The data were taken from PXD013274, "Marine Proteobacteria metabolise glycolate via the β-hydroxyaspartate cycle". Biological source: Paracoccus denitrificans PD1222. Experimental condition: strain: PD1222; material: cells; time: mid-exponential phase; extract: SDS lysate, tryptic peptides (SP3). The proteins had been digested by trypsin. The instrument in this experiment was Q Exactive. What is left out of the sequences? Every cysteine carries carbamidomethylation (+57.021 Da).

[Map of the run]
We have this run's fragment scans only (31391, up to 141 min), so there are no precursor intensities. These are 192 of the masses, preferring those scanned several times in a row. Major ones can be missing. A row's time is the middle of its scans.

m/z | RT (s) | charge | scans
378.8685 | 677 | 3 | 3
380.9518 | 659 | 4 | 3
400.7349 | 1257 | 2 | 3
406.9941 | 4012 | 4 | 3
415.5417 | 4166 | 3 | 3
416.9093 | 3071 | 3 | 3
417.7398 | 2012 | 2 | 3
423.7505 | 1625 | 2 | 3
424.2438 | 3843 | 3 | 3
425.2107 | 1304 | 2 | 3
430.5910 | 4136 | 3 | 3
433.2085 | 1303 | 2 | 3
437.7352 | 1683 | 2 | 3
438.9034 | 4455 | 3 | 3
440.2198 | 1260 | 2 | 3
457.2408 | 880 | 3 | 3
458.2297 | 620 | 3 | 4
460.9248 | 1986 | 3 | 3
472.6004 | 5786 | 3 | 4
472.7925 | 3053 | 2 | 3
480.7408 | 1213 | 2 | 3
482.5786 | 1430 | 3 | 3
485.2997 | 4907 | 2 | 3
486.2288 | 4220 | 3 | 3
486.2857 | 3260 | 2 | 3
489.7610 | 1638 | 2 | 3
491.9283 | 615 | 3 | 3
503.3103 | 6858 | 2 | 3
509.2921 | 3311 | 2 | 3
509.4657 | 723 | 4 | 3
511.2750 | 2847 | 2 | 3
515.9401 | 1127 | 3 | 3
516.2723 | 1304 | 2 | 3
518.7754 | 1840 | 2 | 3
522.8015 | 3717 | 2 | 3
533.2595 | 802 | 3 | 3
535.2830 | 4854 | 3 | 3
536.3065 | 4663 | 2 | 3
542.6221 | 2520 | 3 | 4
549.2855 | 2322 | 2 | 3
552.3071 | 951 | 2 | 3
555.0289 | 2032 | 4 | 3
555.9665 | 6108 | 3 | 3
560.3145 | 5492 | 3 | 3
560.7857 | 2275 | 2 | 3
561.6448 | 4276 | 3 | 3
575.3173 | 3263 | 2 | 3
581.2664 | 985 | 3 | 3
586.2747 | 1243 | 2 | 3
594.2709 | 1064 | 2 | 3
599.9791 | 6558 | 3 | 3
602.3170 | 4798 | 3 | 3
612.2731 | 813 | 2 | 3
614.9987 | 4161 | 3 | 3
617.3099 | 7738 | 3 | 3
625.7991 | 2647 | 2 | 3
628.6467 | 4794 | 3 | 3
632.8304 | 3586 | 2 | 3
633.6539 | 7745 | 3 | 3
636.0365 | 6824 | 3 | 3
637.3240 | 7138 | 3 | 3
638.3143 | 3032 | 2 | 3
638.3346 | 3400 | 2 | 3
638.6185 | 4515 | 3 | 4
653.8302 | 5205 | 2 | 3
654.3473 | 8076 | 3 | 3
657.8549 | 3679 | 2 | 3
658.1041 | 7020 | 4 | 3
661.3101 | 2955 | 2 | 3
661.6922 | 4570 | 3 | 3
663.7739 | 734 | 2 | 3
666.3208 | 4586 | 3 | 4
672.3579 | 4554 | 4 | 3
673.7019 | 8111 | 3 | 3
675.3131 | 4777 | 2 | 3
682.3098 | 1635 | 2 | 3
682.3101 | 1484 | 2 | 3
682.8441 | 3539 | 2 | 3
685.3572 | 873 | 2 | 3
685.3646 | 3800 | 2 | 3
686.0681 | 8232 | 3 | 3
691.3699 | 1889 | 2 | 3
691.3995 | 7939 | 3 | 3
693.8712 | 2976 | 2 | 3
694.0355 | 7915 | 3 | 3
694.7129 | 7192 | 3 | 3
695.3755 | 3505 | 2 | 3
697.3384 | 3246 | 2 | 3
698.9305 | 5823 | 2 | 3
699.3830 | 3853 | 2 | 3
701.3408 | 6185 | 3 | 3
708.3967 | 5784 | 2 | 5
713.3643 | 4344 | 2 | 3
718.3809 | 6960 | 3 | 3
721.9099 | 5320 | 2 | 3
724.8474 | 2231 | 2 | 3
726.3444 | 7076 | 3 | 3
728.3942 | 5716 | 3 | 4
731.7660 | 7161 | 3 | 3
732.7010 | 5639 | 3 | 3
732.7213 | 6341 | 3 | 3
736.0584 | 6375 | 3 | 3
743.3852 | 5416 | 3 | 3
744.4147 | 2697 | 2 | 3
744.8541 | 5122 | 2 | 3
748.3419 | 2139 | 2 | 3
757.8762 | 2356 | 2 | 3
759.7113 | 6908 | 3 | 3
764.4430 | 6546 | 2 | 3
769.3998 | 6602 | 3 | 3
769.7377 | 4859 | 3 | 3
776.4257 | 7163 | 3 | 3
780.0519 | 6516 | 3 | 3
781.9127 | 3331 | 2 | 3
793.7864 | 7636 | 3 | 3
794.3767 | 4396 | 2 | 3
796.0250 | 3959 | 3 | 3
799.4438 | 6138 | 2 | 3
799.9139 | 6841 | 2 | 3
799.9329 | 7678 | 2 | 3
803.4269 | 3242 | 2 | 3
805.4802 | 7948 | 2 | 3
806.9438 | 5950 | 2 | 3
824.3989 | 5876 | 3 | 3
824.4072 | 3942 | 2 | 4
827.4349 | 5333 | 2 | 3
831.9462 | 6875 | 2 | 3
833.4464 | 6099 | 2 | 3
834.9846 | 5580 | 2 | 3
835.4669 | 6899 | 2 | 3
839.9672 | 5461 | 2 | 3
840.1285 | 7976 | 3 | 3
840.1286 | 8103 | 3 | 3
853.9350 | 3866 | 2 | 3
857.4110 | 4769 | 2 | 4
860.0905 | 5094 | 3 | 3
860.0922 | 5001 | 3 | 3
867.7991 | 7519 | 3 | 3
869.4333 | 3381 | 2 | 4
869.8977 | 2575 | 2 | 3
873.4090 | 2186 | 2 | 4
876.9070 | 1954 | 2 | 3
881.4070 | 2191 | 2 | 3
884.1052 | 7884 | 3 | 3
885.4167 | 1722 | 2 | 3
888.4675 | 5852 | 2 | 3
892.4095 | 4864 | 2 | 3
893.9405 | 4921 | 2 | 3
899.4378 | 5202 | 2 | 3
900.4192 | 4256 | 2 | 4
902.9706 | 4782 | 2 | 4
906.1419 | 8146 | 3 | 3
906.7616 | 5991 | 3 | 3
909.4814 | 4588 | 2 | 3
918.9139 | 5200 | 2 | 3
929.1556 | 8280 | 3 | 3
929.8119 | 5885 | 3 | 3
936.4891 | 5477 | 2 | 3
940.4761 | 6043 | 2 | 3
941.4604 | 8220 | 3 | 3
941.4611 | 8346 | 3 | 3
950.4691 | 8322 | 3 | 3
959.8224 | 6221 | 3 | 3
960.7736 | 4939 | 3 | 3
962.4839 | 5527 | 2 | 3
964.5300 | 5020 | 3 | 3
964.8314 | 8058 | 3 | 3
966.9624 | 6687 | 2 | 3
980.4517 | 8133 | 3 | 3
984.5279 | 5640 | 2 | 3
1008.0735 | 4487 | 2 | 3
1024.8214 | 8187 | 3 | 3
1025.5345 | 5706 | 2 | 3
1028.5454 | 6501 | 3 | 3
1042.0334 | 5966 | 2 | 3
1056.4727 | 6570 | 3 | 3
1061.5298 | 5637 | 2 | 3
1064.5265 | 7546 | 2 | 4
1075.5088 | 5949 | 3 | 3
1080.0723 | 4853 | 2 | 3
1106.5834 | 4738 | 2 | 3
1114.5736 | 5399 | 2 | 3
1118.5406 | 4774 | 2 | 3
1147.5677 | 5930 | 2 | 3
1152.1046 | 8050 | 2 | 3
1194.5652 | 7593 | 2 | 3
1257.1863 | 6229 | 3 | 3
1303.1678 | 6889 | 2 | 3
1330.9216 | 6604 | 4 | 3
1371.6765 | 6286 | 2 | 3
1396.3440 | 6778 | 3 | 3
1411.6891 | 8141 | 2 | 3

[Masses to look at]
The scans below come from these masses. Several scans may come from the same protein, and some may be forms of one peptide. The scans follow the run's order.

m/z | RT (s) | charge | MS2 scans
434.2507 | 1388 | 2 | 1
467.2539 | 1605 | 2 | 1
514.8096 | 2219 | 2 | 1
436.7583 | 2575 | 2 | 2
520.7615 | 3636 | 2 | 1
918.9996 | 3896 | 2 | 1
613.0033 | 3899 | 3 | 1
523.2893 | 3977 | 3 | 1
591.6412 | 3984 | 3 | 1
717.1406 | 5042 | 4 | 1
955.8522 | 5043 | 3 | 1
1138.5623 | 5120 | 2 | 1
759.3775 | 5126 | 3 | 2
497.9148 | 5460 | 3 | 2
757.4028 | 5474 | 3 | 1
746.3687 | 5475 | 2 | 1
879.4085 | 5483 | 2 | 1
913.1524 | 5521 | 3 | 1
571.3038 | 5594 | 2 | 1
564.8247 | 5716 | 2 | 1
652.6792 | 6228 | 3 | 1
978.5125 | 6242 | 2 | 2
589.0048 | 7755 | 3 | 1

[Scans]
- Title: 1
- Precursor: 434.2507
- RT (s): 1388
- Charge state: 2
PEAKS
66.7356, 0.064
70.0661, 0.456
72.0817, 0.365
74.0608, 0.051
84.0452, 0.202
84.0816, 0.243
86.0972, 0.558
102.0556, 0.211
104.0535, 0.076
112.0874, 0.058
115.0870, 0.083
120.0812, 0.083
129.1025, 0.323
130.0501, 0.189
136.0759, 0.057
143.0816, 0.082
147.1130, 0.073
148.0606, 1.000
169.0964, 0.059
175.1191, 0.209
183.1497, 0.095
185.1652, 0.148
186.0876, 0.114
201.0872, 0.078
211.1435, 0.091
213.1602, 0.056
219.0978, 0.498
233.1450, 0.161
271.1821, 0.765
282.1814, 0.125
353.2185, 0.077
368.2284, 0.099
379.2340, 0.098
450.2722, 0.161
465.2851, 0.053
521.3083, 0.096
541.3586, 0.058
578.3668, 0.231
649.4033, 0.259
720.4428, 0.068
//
Sequence: KAPAPLAAE [near certain]
Ion assignments: {"70.0661": "P immonium", "84.0452": "E-18 immonium", "84.0816": "K-17 immonium", "86.0972": "L/I immonium", "102.0556": "E immonium", "115.0870": "AA-28 internal", "130.0501": "y1-18", "143.0816": "AA internal", "148.0606": "y1", "169.0964": "AP internal", "183.1497": "PL-28 internal", "201.0872": "y2-18", "211.1435": "PL internal", "219.0978": "y2", "233.1450": "b5^2", "282.1814": "APL internal", "353.2185": "APLA internal", "368.2284": "b4", "379.2340": "PAPL internal", "450.2722": "PAPLA internal", "465.2851": "b5", "521.3083": "PAPLAA internal", "578.3668": "b6", "649.4033": "b7", "720.4428": "b8"}

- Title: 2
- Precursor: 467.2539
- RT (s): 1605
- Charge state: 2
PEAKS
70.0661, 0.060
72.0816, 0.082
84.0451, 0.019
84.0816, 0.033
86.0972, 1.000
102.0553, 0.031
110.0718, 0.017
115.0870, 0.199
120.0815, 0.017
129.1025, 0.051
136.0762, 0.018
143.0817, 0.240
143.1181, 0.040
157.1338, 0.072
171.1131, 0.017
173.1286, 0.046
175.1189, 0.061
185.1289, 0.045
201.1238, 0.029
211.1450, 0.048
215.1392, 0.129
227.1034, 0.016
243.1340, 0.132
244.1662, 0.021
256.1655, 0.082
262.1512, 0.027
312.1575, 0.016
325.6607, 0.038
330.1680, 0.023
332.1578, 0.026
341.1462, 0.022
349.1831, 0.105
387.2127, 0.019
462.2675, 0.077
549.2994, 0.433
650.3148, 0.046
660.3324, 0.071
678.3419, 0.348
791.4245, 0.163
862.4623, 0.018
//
Sequence: AALESLSSR [near certain]
Ion assignments: {"84.0451": "E-18 immonium", "86.0972": "L/I immonium", "102.0553": "E immonium", "115.0870": "a2", "143.0817": "b2", "157.1338": "AL-28 internal", "173.1286": "SL-28 internal", "175.1189": "y1", "185.1289": "AL internal", "201.1238": "SL internal", "215.1392": "LE-28 internal", "243.1340": "LE internal", "256.1655": "b3", "262.1512": "y2", "312.1575": "LES-18 internal", "330.1680": "LES internal", "332.1578": "y3-17", "349.1831": "y3", "387.2127": "y7-18^2", "462.2675": "y4", "549.2994": "y5", "660.3324": "y6-18", "678.3419": "y6", "791.4245": "y7", "862.4623": "y8"}

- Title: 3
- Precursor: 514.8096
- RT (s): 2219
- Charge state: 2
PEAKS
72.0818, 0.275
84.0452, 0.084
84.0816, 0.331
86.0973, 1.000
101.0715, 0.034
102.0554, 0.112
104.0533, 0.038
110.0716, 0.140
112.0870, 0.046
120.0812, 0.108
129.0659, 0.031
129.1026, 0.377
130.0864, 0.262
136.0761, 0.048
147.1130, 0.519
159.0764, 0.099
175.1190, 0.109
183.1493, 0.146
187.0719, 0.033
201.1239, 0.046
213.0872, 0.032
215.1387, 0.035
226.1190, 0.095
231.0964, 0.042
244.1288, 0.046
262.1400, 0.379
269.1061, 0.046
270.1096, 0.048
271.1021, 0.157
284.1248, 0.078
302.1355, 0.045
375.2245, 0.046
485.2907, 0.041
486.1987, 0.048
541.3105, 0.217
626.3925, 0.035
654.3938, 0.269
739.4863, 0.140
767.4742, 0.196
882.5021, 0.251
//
Sequence: RLAAELLDK [near certain]
Ion assignments: {"84.0452": "E-18 immonium", "84.0816": "K-17 immonium", "86.0973": "L/I immonium", "102.0554": "E immonium", "112.0870": "R-17 immonium", "129.1026": "y1-18", "130.0864": "y1-17", "147.1130": "y1", "244.1288": "y2-18", "262.1400": "y2", "375.2245": "y3", "541.3105": "b5", "654.3938": "b6", "739.4863": "a7", "767.4742": "b7", "882.5021": "b8"}

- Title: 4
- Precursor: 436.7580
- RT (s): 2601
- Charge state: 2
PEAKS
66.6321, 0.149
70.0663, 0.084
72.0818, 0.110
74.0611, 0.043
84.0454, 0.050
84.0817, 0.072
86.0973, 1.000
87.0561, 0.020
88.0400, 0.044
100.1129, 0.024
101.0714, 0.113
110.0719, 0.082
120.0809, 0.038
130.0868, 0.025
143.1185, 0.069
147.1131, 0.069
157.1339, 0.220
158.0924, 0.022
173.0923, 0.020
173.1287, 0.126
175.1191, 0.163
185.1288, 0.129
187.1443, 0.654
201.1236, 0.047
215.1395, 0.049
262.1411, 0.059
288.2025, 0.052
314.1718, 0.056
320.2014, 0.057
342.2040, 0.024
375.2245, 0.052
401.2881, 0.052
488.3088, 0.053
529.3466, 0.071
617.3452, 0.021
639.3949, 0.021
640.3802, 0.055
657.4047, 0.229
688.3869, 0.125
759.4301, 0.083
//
Compared with scan 3, this peptide measures about 156.10 Da lighter. The peaks in common include that scan's y1, y2 and y3.
Sequence: LAAELLDK [near certain]
Ion assignments: {"84.0454": "E-18 immonium", "84.0817": "K-17 immonium", "86.0973": "L/I immonium", "88.0400": "D immonium", "130.0868": "y1-17", "147.1131": "y1", "157.1339": "a2", "185.1288": "b2", "262.1411": "y2", "314.1718": "AEL internal", "342.2040": "LLD internal", "375.2245": "y3", "488.3088": "y4", "617.3452": "y5", "688.3869": "y6", "759.4301": "y7"}

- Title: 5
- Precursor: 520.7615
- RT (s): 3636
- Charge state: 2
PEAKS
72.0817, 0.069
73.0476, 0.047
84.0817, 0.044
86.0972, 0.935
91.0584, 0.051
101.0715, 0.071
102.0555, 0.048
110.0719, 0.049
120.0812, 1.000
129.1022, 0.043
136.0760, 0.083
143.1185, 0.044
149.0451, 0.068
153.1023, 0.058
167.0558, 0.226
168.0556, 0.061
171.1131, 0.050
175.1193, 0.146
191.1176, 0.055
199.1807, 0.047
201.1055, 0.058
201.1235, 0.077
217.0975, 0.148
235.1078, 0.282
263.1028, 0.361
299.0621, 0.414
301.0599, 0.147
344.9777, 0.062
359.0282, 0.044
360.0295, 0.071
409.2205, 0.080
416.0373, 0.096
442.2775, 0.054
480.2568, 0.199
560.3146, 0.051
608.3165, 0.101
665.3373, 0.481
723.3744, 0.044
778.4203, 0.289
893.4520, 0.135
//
Sequence: FDLGQASFR [near certain]
Ion assignments: {"86.0972": "L/I immonium", "101.0715": "Q immonium", "120.0812": "F immonium", "143.1185": "LG-28 internal", "171.1131": "LG internal", "175.1193": "y1", "235.1078": "a2", "263.1028": "b2", "409.2205": "y3", "480.2568": "y4", "608.3165": "y5", "665.3373": "y6", "778.4203": "y7", "893.4520": "y8"}

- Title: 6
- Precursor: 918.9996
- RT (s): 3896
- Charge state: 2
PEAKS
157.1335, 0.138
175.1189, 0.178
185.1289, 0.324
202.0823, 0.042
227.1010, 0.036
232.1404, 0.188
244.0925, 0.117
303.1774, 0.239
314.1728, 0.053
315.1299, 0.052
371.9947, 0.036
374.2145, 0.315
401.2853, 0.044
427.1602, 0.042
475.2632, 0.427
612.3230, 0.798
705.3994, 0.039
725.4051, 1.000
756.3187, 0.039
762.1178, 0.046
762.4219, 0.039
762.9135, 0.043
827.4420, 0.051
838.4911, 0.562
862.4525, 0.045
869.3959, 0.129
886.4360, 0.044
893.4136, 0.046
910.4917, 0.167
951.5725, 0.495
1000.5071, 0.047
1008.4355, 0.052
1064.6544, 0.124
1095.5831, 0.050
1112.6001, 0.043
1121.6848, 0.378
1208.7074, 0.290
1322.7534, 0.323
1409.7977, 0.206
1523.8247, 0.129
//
Sequence: LAENSNSGLLILHTAAGR [near certain]
Ion assignments: {"157.1335": "a2", "175.1189": "y1", "185.1289": "b2", "202.0823": "NS internal", "232.1404": "y2", "244.0925": "EN internal", "303.1774": "y3", "314.1728": "b3", "315.1299": "AEN internal", "374.2145": "y4", "475.2632": "y5", "612.3230": "y6", "705.3994": "y14^2", "725.4051": "y7", "756.3187": "b8-17", "762.4219": "y15^2", "838.4911": "y8", "862.4525": "y17^2", "869.3959": "b9-17", "886.4360": "b9", "910.4917": "p-17^2", "951.5725": "y9", "1064.6544": "y10", "1095.5831": "b11-17", "1112.6001": "b11", "1121.6848": "y11", "1208.7074": "y12", "1322.7534": "y13", "1409.7977": "y14", "1523.8247": "y15"}

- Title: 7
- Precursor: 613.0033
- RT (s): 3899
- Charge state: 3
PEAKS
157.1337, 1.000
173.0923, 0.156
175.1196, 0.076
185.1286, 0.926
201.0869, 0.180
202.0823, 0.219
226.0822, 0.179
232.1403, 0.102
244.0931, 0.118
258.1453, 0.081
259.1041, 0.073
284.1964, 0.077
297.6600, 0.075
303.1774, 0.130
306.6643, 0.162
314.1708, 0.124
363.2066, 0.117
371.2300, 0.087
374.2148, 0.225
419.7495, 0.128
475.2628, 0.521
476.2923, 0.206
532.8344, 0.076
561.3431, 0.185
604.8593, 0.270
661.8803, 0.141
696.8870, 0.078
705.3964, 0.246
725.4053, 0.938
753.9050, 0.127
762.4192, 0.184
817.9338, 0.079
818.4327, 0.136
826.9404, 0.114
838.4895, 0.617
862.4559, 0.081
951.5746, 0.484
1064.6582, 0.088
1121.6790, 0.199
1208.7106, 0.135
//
The same neutral mass as scan 6, at another charge and at about the same time. Shared peaks include scan 6's y8, y9, y10, y11, y12, y14^2, y15^2 and y17^2.
Sequence: LAENSNSGLLILHTAAGR [near certain]
Ion assignments: {"157.1337": "a2", "173.0923": "TA internal", "175.1196": "y1", "185.1286": "b2", "201.0869": "AE internal", "202.0823": "NS internal", "226.0822": "EN-18 internal", "232.1403": "y2", "244.0931": "EN internal", "258.1453": "SGL internal", "259.1041": "NSG internal", "284.1964": "GLL internal", "297.6600": "y6-18^2", "303.1774": "y3", "306.6643": "y6^2", "314.1708": "b3", "363.2066": "y7^2", "371.2300": "SGLL internal", "374.2148": "y4", "419.7495": "y8^2", "475.2628": "y5", "476.2923": "y9^2", "532.8344": "y10^2", "561.3431": "y11^2", "604.8593": "y12^2", "661.8803": "y13^2", "696.8870": "y14-17^2", "705.3964": "y14^2", "725.4053": "y7", "753.9050": "y15-17^2", "762.4192": "y15^2", "817.9338": "y16-18^2", "818.4327": "y16-17^2", "826.9404": "y16^2", "838.4895": "y8", "862.4559": "y17^2", "951.5746": "y9", "1064.6582": "y10", "1121.6790": "y11", "1208.7106": "y12"}

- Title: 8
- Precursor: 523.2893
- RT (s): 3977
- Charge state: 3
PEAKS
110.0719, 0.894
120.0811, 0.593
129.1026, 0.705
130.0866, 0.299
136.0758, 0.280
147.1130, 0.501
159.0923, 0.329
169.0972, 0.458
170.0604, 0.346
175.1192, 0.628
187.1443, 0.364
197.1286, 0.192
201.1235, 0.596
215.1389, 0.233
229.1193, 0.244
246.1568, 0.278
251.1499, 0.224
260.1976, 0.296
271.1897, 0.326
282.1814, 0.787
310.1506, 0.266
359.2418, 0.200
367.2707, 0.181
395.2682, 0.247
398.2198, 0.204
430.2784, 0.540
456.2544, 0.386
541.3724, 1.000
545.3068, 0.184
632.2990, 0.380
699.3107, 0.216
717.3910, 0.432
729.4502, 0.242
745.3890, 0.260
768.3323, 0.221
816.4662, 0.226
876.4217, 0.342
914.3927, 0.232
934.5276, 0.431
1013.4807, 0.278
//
Sequence: FIHEDGSQLPALIK [near certain]
Ion assignments: {"110.0719": "H immonium", "120.0811": "F immonium", "129.1026": "y1-18", "130.0866": "y1-17", "147.1130": "y1", "187.1443": "y3^2", "260.1976": "y2", "271.1897": "y5^2", "282.1814": "LPA internal", "395.2682": "LPAL internal", "398.2198": "b3", "541.3724": "y5", "699.3107": "b6", "768.3323": "b7-18"}

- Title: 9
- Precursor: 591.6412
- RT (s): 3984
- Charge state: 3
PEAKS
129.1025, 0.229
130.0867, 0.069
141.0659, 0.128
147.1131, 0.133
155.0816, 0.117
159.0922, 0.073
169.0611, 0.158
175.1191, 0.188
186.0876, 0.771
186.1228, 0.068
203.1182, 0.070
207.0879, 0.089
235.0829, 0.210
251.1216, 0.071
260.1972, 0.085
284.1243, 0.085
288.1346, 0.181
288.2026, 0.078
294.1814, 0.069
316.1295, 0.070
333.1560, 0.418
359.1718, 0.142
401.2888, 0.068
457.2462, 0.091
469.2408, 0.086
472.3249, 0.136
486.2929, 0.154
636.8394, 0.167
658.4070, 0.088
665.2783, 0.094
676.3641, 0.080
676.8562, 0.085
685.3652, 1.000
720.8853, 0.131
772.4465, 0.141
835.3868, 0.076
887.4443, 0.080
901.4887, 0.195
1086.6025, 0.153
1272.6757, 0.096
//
Sequence: ANFAPGEGKENWAILR [near certain]
Ion assignments: {"155.0816": "PG internal", "159.0922": "W immonium", "169.0611": "b2-17", "175.1191": "y1", "186.0876": "b2", "186.1228": "GK internal", "284.1243": "PGE internal", "288.2026": "y2", "316.1295": "b3-17", "333.1560": "b3", "401.2888": "y3", "469.2408": "PGEGK internal", "472.3249": "y4", "636.8394": "y11^2", "658.4070": "y5", "676.3641": "y12-18^2", "676.8562": "y12-17^2", "685.3652": "y12^2", "720.8853": "y13^2", "772.4465": "y6", "901.4887": "y7", "1086.6025": "y9", "1272.6757": "y11"}

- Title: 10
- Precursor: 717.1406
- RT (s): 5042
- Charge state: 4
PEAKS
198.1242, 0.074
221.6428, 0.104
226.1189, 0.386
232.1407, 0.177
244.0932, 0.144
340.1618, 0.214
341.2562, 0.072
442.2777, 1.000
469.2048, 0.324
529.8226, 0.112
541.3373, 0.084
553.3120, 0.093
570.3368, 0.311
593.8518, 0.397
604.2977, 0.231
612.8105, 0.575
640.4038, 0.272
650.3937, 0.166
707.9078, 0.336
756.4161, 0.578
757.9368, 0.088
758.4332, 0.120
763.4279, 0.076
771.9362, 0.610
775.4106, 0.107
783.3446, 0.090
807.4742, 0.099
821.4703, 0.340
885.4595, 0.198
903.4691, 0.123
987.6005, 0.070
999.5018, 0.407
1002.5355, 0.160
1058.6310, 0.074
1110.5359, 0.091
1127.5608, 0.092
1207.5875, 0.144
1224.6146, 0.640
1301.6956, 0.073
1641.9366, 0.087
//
Sequence: KLVEAVPHLAQIDQVPQNEWQPLGR [near certain]
Ion assignments: {"198.1242": "PQ-28 internal", "221.6428": "y4^2", "226.1189": "PQ internal", "232.1407": "y2", "244.0932": "DQ internal", "340.1618": "PQN internal", "341.2562": "b3", "442.2777": "y4", "469.2048": "PQNE internal", "529.8226": "b10^2", "541.3373": "b5", "553.3120": "y5-17", "570.3368": "y5", "593.8518": "b11^2", "604.2977": "y10-17^2", "612.8105": "y10^2", "640.4038": "b6", "650.3937": "b12^2", "707.9078": "b13^2", "756.4161": "y6", "763.4279": "b14-17^2", "771.9362": "b14^2", "783.3446": "PQNEWQ internal", "821.4703": "b15^2", "885.4595": "y7", "987.6005": "b9", "999.5018": "y8", "1058.6310": "b10", "1110.5359": "y9-17", "1127.5608": "y9", "1207.5875": "y10-17", "1224.6146": "y10", "1641.9366": "b15"}

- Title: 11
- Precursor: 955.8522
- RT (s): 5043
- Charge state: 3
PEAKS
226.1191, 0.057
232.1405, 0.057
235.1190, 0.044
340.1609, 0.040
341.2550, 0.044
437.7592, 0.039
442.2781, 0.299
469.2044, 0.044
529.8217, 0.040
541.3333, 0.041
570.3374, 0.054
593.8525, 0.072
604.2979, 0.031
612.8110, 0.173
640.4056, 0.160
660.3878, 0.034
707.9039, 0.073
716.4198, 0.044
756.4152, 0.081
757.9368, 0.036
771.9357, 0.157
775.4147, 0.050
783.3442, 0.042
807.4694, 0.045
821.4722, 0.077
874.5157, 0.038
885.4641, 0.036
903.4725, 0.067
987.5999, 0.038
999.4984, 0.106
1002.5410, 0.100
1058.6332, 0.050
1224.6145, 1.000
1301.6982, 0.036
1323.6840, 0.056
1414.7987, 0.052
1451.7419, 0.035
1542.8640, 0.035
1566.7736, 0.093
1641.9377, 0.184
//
Same neutral mass as scan 10, in a different charge state and at about the same time. The peaks in common include scan 10's y2, y4, y5, y6, y7, y8, y10 and y10^2.
Sequence: KLVEAVPHLAQIDQVPQNEWQPLGR [near certain]
Ion assignments: {"226.1191": "PQ internal", "232.1405": "y2", "235.1190": "PH internal", "340.1609": "PQN internal", "341.2550": "b3", "437.7592": "b8^2", "442.2781": "y4", "469.2044": "PQNE internal", "529.8217": "b10^2", "541.3333": "b5", "570.3374": "y5", "593.8525": "b11^2", "604.2979": "y10-17^2", "612.8110": "y10^2", "640.4056": "b6", "660.3878": "PHLAQI internal", "707.9039": "b13^2", "756.4152": "y6", "771.9357": "b14^2", "783.3442": "PQNEWQ internal", "821.4722": "b15^2", "874.5157": "b8", "885.4641": "y7", "987.5999": "b9", "999.4984": "y8", "1058.6332": "b10", "1224.6145": "y10", "1323.6840": "y11", "1414.7987": "b13", "1451.7419": "y12", "1542.8640": "b14", "1566.7736": "y13", "1641.9377": "b15"}

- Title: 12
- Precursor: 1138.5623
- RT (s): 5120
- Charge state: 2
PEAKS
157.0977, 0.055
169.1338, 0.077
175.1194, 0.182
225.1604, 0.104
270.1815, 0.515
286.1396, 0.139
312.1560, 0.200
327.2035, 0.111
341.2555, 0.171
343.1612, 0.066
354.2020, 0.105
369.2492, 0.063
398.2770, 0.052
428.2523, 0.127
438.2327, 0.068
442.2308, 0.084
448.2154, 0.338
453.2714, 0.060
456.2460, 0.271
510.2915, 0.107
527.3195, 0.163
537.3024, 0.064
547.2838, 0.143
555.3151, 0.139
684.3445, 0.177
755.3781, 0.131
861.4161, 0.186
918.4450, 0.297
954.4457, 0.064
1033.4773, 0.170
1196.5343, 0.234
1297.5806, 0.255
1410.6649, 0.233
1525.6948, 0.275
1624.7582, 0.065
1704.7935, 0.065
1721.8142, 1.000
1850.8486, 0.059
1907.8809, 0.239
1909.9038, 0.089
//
Sequence: VGLVGEPVDLTYDYAHVGTDR [near certain]
Ion assignments: {"157.0977": "b2", "175.1194": "y1", "270.1815": "b3", "286.1396": "VGE internal", "312.1560": "PVD internal", "327.2035": "GLVG internal", "341.2555": "a4", "369.2492": "b4", "448.2154": "y4", "527.3195": "a6", "537.3024": "b6-18", "547.2838": "y5", "555.3151": "b6", "684.3445": "y6", "755.3781": "y7", "861.4161": "y15^2", "918.4450": "y8", "954.4457": "y17^2", "1033.4773": "y9", "1196.5343": "y10", "1297.5806": "y11", "1410.6649": "y12", "1525.6948": "y13", "1624.7582": "y14", "1704.7935": "y15-17", "1721.8142": "y15", "1850.8486": "y16", "1907.8809": "y17"}

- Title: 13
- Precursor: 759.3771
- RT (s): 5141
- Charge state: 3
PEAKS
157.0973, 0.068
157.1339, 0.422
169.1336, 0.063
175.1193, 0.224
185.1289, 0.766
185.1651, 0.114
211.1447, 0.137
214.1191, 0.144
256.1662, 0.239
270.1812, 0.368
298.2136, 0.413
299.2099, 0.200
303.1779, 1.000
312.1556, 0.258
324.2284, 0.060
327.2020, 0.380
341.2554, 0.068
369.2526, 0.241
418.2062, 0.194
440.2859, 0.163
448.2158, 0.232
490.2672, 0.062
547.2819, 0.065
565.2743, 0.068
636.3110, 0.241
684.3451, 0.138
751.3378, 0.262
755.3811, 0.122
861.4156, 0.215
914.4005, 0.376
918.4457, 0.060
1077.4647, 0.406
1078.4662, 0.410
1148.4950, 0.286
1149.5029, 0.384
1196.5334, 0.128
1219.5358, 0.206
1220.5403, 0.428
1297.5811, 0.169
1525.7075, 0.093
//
Same neutral mass as scan 12, at another charge and at about the same time. Shared peaks include that scan's y5, y6, y7, y8, y10, y11, y13 and y15^2.
Sequence: VGLVGEPVDLTYDYAHVGTDR [near certain]
Ion assignments: {"157.0973": "b2", "175.1193": "y1", "270.1812": "b3", "312.1556": "PVD internal", "327.2020": "GLVG internal", "341.2554": "a4", "369.2526": "b4", "448.2158": "y4", "547.2819": "y5", "684.3451": "y6", "755.3811": "y7", "861.4156": "y15^2", "918.4457": "y8", "1196.5334": "y10", "1297.5811": "y11", "1525.7075": "y13"}

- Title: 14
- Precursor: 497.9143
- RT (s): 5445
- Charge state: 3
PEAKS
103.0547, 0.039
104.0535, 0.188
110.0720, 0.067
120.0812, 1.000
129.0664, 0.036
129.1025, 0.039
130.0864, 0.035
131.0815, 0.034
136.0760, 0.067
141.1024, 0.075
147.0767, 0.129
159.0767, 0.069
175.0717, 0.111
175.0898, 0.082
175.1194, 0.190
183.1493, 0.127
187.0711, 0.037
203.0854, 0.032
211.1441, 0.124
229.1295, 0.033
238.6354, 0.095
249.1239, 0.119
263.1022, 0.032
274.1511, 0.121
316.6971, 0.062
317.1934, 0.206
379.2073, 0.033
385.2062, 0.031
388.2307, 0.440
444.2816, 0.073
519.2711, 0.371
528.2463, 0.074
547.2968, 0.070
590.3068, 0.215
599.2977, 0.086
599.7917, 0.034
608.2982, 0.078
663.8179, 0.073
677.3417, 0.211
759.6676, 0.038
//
Sequence: SSPLMGELSAMAAAR [near certain]
Ion assignments: {"104.0535": "M immonium", "131.0815": "SA-28 internal", "147.0767": "a2", "159.0767": "SA internal", "175.0717": "b2", "175.0898": "AM-28 internal", "175.1194": "y1", "183.1493": "PL-28 internal", "187.0711": "GE internal", "203.0854": "AM internal", "211.1441": "PL internal", "229.1295": "y2-17", "317.1934": "y3", "385.2062": "b4", "388.2307": "y4", "519.2711": "y5", "528.2463": "PLMGE internal", "590.3068": "y6", "677.3417": "y7"}

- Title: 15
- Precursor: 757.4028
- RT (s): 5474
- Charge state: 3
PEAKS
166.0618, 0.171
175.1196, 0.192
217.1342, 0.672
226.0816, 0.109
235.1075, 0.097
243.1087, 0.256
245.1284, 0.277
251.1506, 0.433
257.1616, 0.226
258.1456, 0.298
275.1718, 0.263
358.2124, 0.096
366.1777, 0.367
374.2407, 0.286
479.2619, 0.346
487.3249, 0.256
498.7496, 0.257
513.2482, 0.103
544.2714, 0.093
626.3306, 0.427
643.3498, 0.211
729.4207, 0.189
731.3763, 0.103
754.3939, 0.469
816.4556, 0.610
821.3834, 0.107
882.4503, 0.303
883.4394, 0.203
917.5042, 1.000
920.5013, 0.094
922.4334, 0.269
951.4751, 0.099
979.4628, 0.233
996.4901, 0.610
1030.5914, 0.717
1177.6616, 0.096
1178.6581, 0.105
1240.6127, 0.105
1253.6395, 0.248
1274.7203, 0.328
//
Sequence: IHDLFQQNPFLTSNQLVQK [near certain]
Ion assignments: {"217.1342": "PF-28 internal", "243.1087": "QN internal", "245.1284": "PF internal", "251.1506": "b2", "257.1616": "y2-18", "258.1456": "y2-17", "275.1718": "y2", "358.2124": "PFL internal", "366.1777": "b3", "374.2407": "y3", "479.2619": "b4", "487.3249": "y4", "498.7496": "b8^2", "513.2482": "HDLF internal", "626.3306": "b5", "729.4207": "y6", "754.3939": "b6", "816.4556": "y7", "882.4503": "b7", "883.4394": "b15-18^2", "917.5042": "y8", "979.4628": "b8-17", "996.4901": "b8", "1030.5914": "y9", "1177.6616": "y10", "1178.6581": "y10+i", "1240.6127": "b10", "1274.7203": "y11"}

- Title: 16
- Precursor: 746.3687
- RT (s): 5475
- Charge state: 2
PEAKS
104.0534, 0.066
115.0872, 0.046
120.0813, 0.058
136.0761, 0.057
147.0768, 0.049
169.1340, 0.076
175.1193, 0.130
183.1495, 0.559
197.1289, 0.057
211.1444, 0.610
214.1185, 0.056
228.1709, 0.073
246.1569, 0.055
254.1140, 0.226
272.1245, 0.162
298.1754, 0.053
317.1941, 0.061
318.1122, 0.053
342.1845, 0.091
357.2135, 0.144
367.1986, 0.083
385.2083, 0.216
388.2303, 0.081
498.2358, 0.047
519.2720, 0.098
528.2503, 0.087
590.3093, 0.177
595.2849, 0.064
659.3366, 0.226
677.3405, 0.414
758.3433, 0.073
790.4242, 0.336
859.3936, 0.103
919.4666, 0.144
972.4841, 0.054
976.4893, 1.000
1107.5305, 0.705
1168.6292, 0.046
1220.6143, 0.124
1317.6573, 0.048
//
Same neutral mass as scan 14, in a different charge state. Recurring here: that scan's b4, y1, y3, y4, y5, y6 and y7.
Sequence: SSPLMGELSAMAAAR [near certain]
Ion assignments: {"104.0534": "M immonium", "147.0768": "a2", "175.1193": "y1", "183.1495": "PL-28 internal", "211.1444": "PL internal", "214.1185": "AAA internal", "246.1569": "y2", "254.1140": "b3-18", "272.1245": "b3", "298.1754": "SPL internal", "317.1941": "y3", "318.1122": "MGE internal", "342.1845": "PLM internal", "357.2135": "a4", "367.1986": "b4-18", "385.2083": "b4", "388.2303": "y4", "498.2358": "b5-18", "519.2720": "y5", "528.2503": "PLMGE internal", "590.3093": "y6", "659.3366": "y13^2", "677.3405": "y7", "790.4242": "y8", "919.4666": "y9", "976.4893": "y10", "1107.5305": "y11", "1220.6143": "y12", "1317.6573": "y13"}

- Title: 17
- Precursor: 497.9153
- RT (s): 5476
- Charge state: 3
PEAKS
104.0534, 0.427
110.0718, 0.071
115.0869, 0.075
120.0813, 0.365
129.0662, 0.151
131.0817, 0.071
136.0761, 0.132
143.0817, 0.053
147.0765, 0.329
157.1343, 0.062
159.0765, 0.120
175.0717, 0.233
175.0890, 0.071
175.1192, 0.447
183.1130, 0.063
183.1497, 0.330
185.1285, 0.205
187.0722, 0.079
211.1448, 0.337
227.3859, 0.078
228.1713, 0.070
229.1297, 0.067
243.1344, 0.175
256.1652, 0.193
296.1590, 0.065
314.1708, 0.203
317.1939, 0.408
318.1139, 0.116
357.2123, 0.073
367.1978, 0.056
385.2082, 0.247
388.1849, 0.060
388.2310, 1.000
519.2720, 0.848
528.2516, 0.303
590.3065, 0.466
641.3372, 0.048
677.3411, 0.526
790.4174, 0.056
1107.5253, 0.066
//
The same neutral mass as scan 16, at another charge and at about the same time. The peaks in common include that scan's b4, y1, y3, y4, y5, y6, y7 and y11.
Sequence: SSPLMGELSAMAAAR [near certain]
Ion assignments: {"104.0534": "M immonium", "115.0869": "AA-28 internal", "131.0817": "SA-28 internal", "143.0817": "AA internal", "147.0765": "a2", "159.0765": "SA internal", "175.0717": "b2", "175.1192": "y1", "183.1497": "PL-28 internal", "187.0722": "GE internal", "211.1448": "PL internal", "229.1297": "y2-17", "243.1344": "EL internal", "317.1939": "y3", "318.1139": "MGE internal", "357.2123": "a4", "367.1978": "b4-18", "385.2082": "b4", "388.2310": "y4", "519.2720": "y5", "528.2516": "PLMGE internal", "590.3065": "y6", "641.3372": "PLMGEL internal", "677.3411": "y7", "1107.5253": "y11"}

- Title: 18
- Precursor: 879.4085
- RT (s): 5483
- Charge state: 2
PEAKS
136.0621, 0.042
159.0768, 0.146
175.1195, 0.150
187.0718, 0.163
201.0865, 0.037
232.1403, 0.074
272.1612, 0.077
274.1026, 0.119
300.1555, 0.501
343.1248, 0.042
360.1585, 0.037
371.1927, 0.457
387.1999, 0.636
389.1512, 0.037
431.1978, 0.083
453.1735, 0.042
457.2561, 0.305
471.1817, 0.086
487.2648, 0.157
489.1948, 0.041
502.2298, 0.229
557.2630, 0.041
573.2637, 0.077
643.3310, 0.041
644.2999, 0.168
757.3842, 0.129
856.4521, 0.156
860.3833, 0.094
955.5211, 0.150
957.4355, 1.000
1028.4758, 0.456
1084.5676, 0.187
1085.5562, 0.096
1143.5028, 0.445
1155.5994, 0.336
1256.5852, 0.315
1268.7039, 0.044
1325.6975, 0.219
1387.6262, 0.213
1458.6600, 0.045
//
Sequence: DALAMLDAPGCWPQGR [near certain]
Ion assignments: {"159.0768": "a2", "175.1195": "y1", "187.0718": "b2", "232.1403": "y2", "272.1612": "a3", "300.1555": "b3", "360.1585": "MLD internal", "371.1927": "b4", "431.1978": "AMLD internal", "457.2561": "y4", "502.2298": "b5", "643.3310": "y5", "860.3833": "y7", "957.4355": "y8", "1028.4758": "y9", "1143.5028": "y10", "1256.5852": "y11", "1387.6262": "y12", "1458.6600": "y13"}

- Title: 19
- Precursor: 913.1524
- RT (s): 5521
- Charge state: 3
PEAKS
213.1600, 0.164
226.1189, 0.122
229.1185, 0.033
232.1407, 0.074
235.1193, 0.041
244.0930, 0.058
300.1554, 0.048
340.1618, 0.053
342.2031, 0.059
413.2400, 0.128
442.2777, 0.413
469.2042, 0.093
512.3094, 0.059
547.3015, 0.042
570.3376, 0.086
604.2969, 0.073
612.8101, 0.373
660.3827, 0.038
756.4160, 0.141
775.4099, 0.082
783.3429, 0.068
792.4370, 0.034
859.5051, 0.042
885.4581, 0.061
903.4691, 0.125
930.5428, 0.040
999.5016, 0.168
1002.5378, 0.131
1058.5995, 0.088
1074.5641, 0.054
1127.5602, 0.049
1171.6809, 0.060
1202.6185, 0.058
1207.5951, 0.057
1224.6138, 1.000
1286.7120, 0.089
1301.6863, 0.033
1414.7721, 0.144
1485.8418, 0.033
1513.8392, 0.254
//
Relative to scan 10, this peptide measures about 128.10 Da lighter. Recurring here: that scan's y4, y5, y6, y7, y8, y9, y10 and y10^2. Moved by the same mass: scan 10's b3 to 213.1600 (b2 here), b5 to 413.2400 (b4 here), b6 to 512.3094 (b5 here), b9 to 859.5051 (b8 here), b10 to 930.5428 (b9 here).
Sequence: LVEAVPHLAQIDQVPQNEWQPLGR [near certain]
Ion assignments: {"213.1600": "b2", "226.1189": "PQ internal", "229.1185": "VE internal", "232.1407": "y2", "235.1193": "PH internal", "244.0930": "DQ internal", "300.1554": "VEA internal", "340.1618": "PQN internal", "342.2031": "b3", "413.2400": "b4", "442.2777": "y4", "469.2042": "PQNE internal", "512.3094": "b5", "547.3015": "PHLAQ internal", "570.3376": "y5", "604.2969": "y10-17^2", "612.8101": "y10^2", "660.3827": "PHLAQI internal", "756.4160": "y6", "783.3429": "PQNEWQ internal", "859.5051": "b8", "885.4581": "y7", "930.5428": "b9", "999.5016": "y8", "1058.5995": "b10", "1127.5602": "y9", "1171.6809": "b11", "1207.5951": "y10-17", "1224.6138": "y10", "1286.7120": "b12", "1414.7721": "b13", "1485.8418": "a14", "1513.8392": "b14"}

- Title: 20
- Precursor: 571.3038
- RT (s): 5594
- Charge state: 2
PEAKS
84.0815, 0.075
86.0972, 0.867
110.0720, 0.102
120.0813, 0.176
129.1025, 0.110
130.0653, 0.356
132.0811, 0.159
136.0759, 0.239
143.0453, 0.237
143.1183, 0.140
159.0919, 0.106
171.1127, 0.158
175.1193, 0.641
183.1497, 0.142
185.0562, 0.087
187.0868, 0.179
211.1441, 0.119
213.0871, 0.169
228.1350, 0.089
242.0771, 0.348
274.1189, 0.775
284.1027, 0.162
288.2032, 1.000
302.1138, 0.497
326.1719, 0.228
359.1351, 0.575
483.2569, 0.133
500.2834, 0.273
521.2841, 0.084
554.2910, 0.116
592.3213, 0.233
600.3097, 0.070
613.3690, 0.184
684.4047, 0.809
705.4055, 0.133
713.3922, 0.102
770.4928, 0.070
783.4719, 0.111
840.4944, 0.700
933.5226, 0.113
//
Sequence: DWGVALPDLR [near certain]
Ion assignments: {"86.0972": "L/I immonium", "143.1183": "VA-28 internal", "159.0919": "W immonium", "171.1127": "VA internal", "175.1193": "y1", "183.1497": "LP-28 internal", "211.1441": "LP internal", "213.0871": "PD internal", "228.1350": "GVA internal", "274.1189": "a2", "284.1027": "b2-18", "288.2032": "y2", "302.1138": "b2", "326.1719": "LPD internal", "359.1351": "b3", "483.2569": "y4-17", "500.2834": "y4", "613.3690": "y5", "684.4047": "y6", "783.4719": "y7", "840.4944": "y8"}

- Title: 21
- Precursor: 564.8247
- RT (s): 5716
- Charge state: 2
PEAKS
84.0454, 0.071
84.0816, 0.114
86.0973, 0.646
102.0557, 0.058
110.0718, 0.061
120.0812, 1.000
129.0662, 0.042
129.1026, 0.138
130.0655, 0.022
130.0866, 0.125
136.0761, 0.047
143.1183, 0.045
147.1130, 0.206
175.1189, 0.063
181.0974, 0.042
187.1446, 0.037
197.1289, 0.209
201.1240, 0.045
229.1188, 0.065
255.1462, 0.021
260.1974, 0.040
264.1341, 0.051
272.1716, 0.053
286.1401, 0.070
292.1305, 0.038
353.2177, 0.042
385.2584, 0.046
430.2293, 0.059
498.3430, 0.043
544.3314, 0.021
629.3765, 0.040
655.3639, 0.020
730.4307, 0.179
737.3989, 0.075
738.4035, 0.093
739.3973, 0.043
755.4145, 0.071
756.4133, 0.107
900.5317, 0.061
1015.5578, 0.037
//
Sequence: LDGITMLLPR [near certain]
Ion assignments: {"86.0973": "L/I immonium", "175.1189": "y1", "201.1240": "a2", "229.1188": "b2", "255.1462": "y2-17", "272.1716": "y2", "286.1401": "b3", "385.2584": "y3", "498.3430": "y4", "629.3765": "y5", "730.4307": "y6", "900.5317": "y8", "1015.5578": "y9"}

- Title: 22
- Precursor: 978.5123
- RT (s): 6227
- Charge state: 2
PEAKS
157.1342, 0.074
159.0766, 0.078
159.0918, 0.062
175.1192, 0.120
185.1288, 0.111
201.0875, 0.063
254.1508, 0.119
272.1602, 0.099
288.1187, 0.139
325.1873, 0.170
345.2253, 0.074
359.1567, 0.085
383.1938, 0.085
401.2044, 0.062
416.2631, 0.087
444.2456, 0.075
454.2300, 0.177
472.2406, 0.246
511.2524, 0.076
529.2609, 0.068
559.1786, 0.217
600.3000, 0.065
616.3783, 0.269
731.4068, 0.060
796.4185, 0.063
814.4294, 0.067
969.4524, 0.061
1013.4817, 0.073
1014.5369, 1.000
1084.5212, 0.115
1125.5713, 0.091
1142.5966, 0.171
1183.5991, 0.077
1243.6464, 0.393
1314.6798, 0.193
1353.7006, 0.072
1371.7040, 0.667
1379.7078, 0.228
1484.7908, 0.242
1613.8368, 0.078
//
Sequence: ALSAELGATQPWDSLAGLR [near certain]
Ion assignments: {"157.1342": "a2", "159.0766": "SA internal", "159.0918": "W immonium", "175.1192": "y1", "185.1288": "b2", "201.0875": "AE internal", "254.1508": "b3-18", "272.1602": "b3", "288.1187": "SAE internal", "325.1873": "b4-18", "345.2253": "y3", "401.2044": "LSAE internal", "416.2631": "y4", "444.2456": "a5", "454.2300": "b5-18", "472.2406": "b5", "616.3783": "y6", "731.4068": "y7", "796.4185": "b9-18", "814.4294": "b9", "1014.5369": "y9", "1125.5713": "y10-17", "1142.5966": "y10", "1243.6464": "y11", "1314.6798": "y12", "1353.7006": "y13-18", "1371.7040": "y13", "1484.7908": "y14", "1613.8368": "y15"}

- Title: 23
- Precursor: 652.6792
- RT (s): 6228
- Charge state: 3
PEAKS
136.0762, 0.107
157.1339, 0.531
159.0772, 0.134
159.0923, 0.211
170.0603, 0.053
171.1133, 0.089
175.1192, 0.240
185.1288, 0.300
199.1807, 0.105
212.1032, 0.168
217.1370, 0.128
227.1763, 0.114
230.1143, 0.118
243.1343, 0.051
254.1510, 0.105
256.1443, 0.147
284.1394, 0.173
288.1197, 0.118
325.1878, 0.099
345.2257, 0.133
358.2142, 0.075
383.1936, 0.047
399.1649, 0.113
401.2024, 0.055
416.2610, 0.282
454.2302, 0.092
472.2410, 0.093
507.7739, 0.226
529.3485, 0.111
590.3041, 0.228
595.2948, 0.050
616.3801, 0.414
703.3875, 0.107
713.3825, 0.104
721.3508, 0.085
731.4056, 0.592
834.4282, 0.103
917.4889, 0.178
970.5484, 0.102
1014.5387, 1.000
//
Same neutral mass as scan 22, in a different charge state and at about the same time. The peaks in common include that scan's b2, b5, y1, y3, y4, y6, y7 and y9.
Sequence: ALSAELGATQPWDSLAGLR [near certain]
Ion assignments: {"157.1339": "a2", "159.0772": "SA internal", "159.0923": "W immonium", "171.1133": "LG internal", "175.1192": "y1", "185.1288": "b2", "212.1032": "TQ-18 internal", "230.1143": "TQ internal", "243.1343": "EL internal", "254.1510": "b3-18", "256.1443": "PW-28 internal", "284.1394": "PW internal", "288.1197": "SAE internal", "325.1878": "b4-18", "345.2257": "y3", "399.1649": "PWD internal", "401.2024": "LSAE internal", "416.2610": "y4", "454.2302": "b5-18", "472.2410": "b5", "507.7739": "y9^2", "529.3485": "y5", "616.3801": "y6", "713.3825": "b8", "731.4056": "y7", "834.4282": "y16-17^2", "917.4889": "y8", "1014.5387": "y9"}

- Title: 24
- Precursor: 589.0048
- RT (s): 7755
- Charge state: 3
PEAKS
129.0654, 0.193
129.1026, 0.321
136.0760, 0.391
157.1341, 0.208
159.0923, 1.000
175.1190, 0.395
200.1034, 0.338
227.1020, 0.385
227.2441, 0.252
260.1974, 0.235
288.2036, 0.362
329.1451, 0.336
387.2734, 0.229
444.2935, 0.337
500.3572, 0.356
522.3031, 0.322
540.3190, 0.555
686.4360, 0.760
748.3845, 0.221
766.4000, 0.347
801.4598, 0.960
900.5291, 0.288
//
Sequence: QIQVAPEVVDWLVLR [near certain]
Ion assignments: {"159.0923": "W immonium", "175.1190": "y1", "227.1020": "PE internal", "288.2036": "y2", "387.2734": "y3", "500.3572": "y4", "522.3031": "b5-18", "540.3190": "b5", "686.4360": "y5", "766.4000": "b7", "801.4598": "y6", "900.5291": "y7"}

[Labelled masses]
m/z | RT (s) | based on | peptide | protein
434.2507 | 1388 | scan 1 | KAPAPLAAE | nqo3
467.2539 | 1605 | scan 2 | AALESLSSR | nqo3
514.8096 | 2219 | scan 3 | RLAAELLDK | Uncharacterized protein (A1B1L2)
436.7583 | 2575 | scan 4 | LAAELLDK | Uncharacterized protein (A1B1L2)
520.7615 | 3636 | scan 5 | FDLGQASFR | nqo3
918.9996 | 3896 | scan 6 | LAENSNSGLLILHTAAGR | nqo3
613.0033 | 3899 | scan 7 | LAENSNSGLLILHTAAGR | nqo3
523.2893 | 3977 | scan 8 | FIHEDGSQLPALIK | Filamentation induced by cAMP protein Fic (A1B787)
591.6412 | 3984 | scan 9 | ANFAPGEGKENWAILR | nqo3
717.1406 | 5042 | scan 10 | KLVEAVPHLAQIDQVPQNEWQPLGR | nqo3
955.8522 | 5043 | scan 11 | KLVEAVPHLAQIDQVPQNEWQPLGR | nqo3
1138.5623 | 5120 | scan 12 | VGLVGEPVDLTYDYAHVGTDR | nqo3
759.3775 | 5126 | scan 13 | VGLVGEPVDLTYDYAHVGTDR | nqo3
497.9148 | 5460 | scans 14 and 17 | SSPLMGELSAMAAAR | nqo3
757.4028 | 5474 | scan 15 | IHDLFQQNPFLTSNQLVQK | Filamentation induced by cAMP protein Fic (A1B787)
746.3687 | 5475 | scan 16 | SSPLMGELSAMAAAR | nqo3
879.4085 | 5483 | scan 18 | DALAMLDAPGCWPQGR | Uncharacterized protein (A1B1L2)
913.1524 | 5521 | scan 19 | LVEAVPHLAQIDQVPQNEWQPLGR | nqo3
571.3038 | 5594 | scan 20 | DWGVALPDLR | Uncharacterized protein (A1B1L2)
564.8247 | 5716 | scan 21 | LDGITMLLPR | Filamentation induced by cAMP protein Fic (A1B787)
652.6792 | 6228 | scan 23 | ALSAELGATQPWDSLAGLR | nqo3
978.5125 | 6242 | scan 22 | ALSAELGATQPWDSLAGLR | nqo3
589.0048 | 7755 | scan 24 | QIQVAPEVVDWLVLR | Uncharacterized protein (A1B1L2)

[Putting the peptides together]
- Scans 1, 2, 5, 6, 7, 9, 10, 11, 12, 13, 14, 16, 17, 19, 22 and 23: 10 peptides of NADH-quinone oxidoreductase chain 3 (nqo3, P29915). These scans cover residues 403-432, 467-484, 566-600, 602-635 and 650-673 of its 673 residues.
- Scans 3, 4, 18, 20 and 24: 5 peptides of Uncharacterized protein (Pden_1301, A1B1L2). These scans cover residues 28-43, 132-141, 172-186 and 215-223 of its 229 residues.
- Scans 8, 15 and 21: 3 peptides of Filamentation induced by cAMP protein Fic (Pden_3305, A1B787). These scans cover residues 56-65, 193-206 and 322-340 of its 393 residues.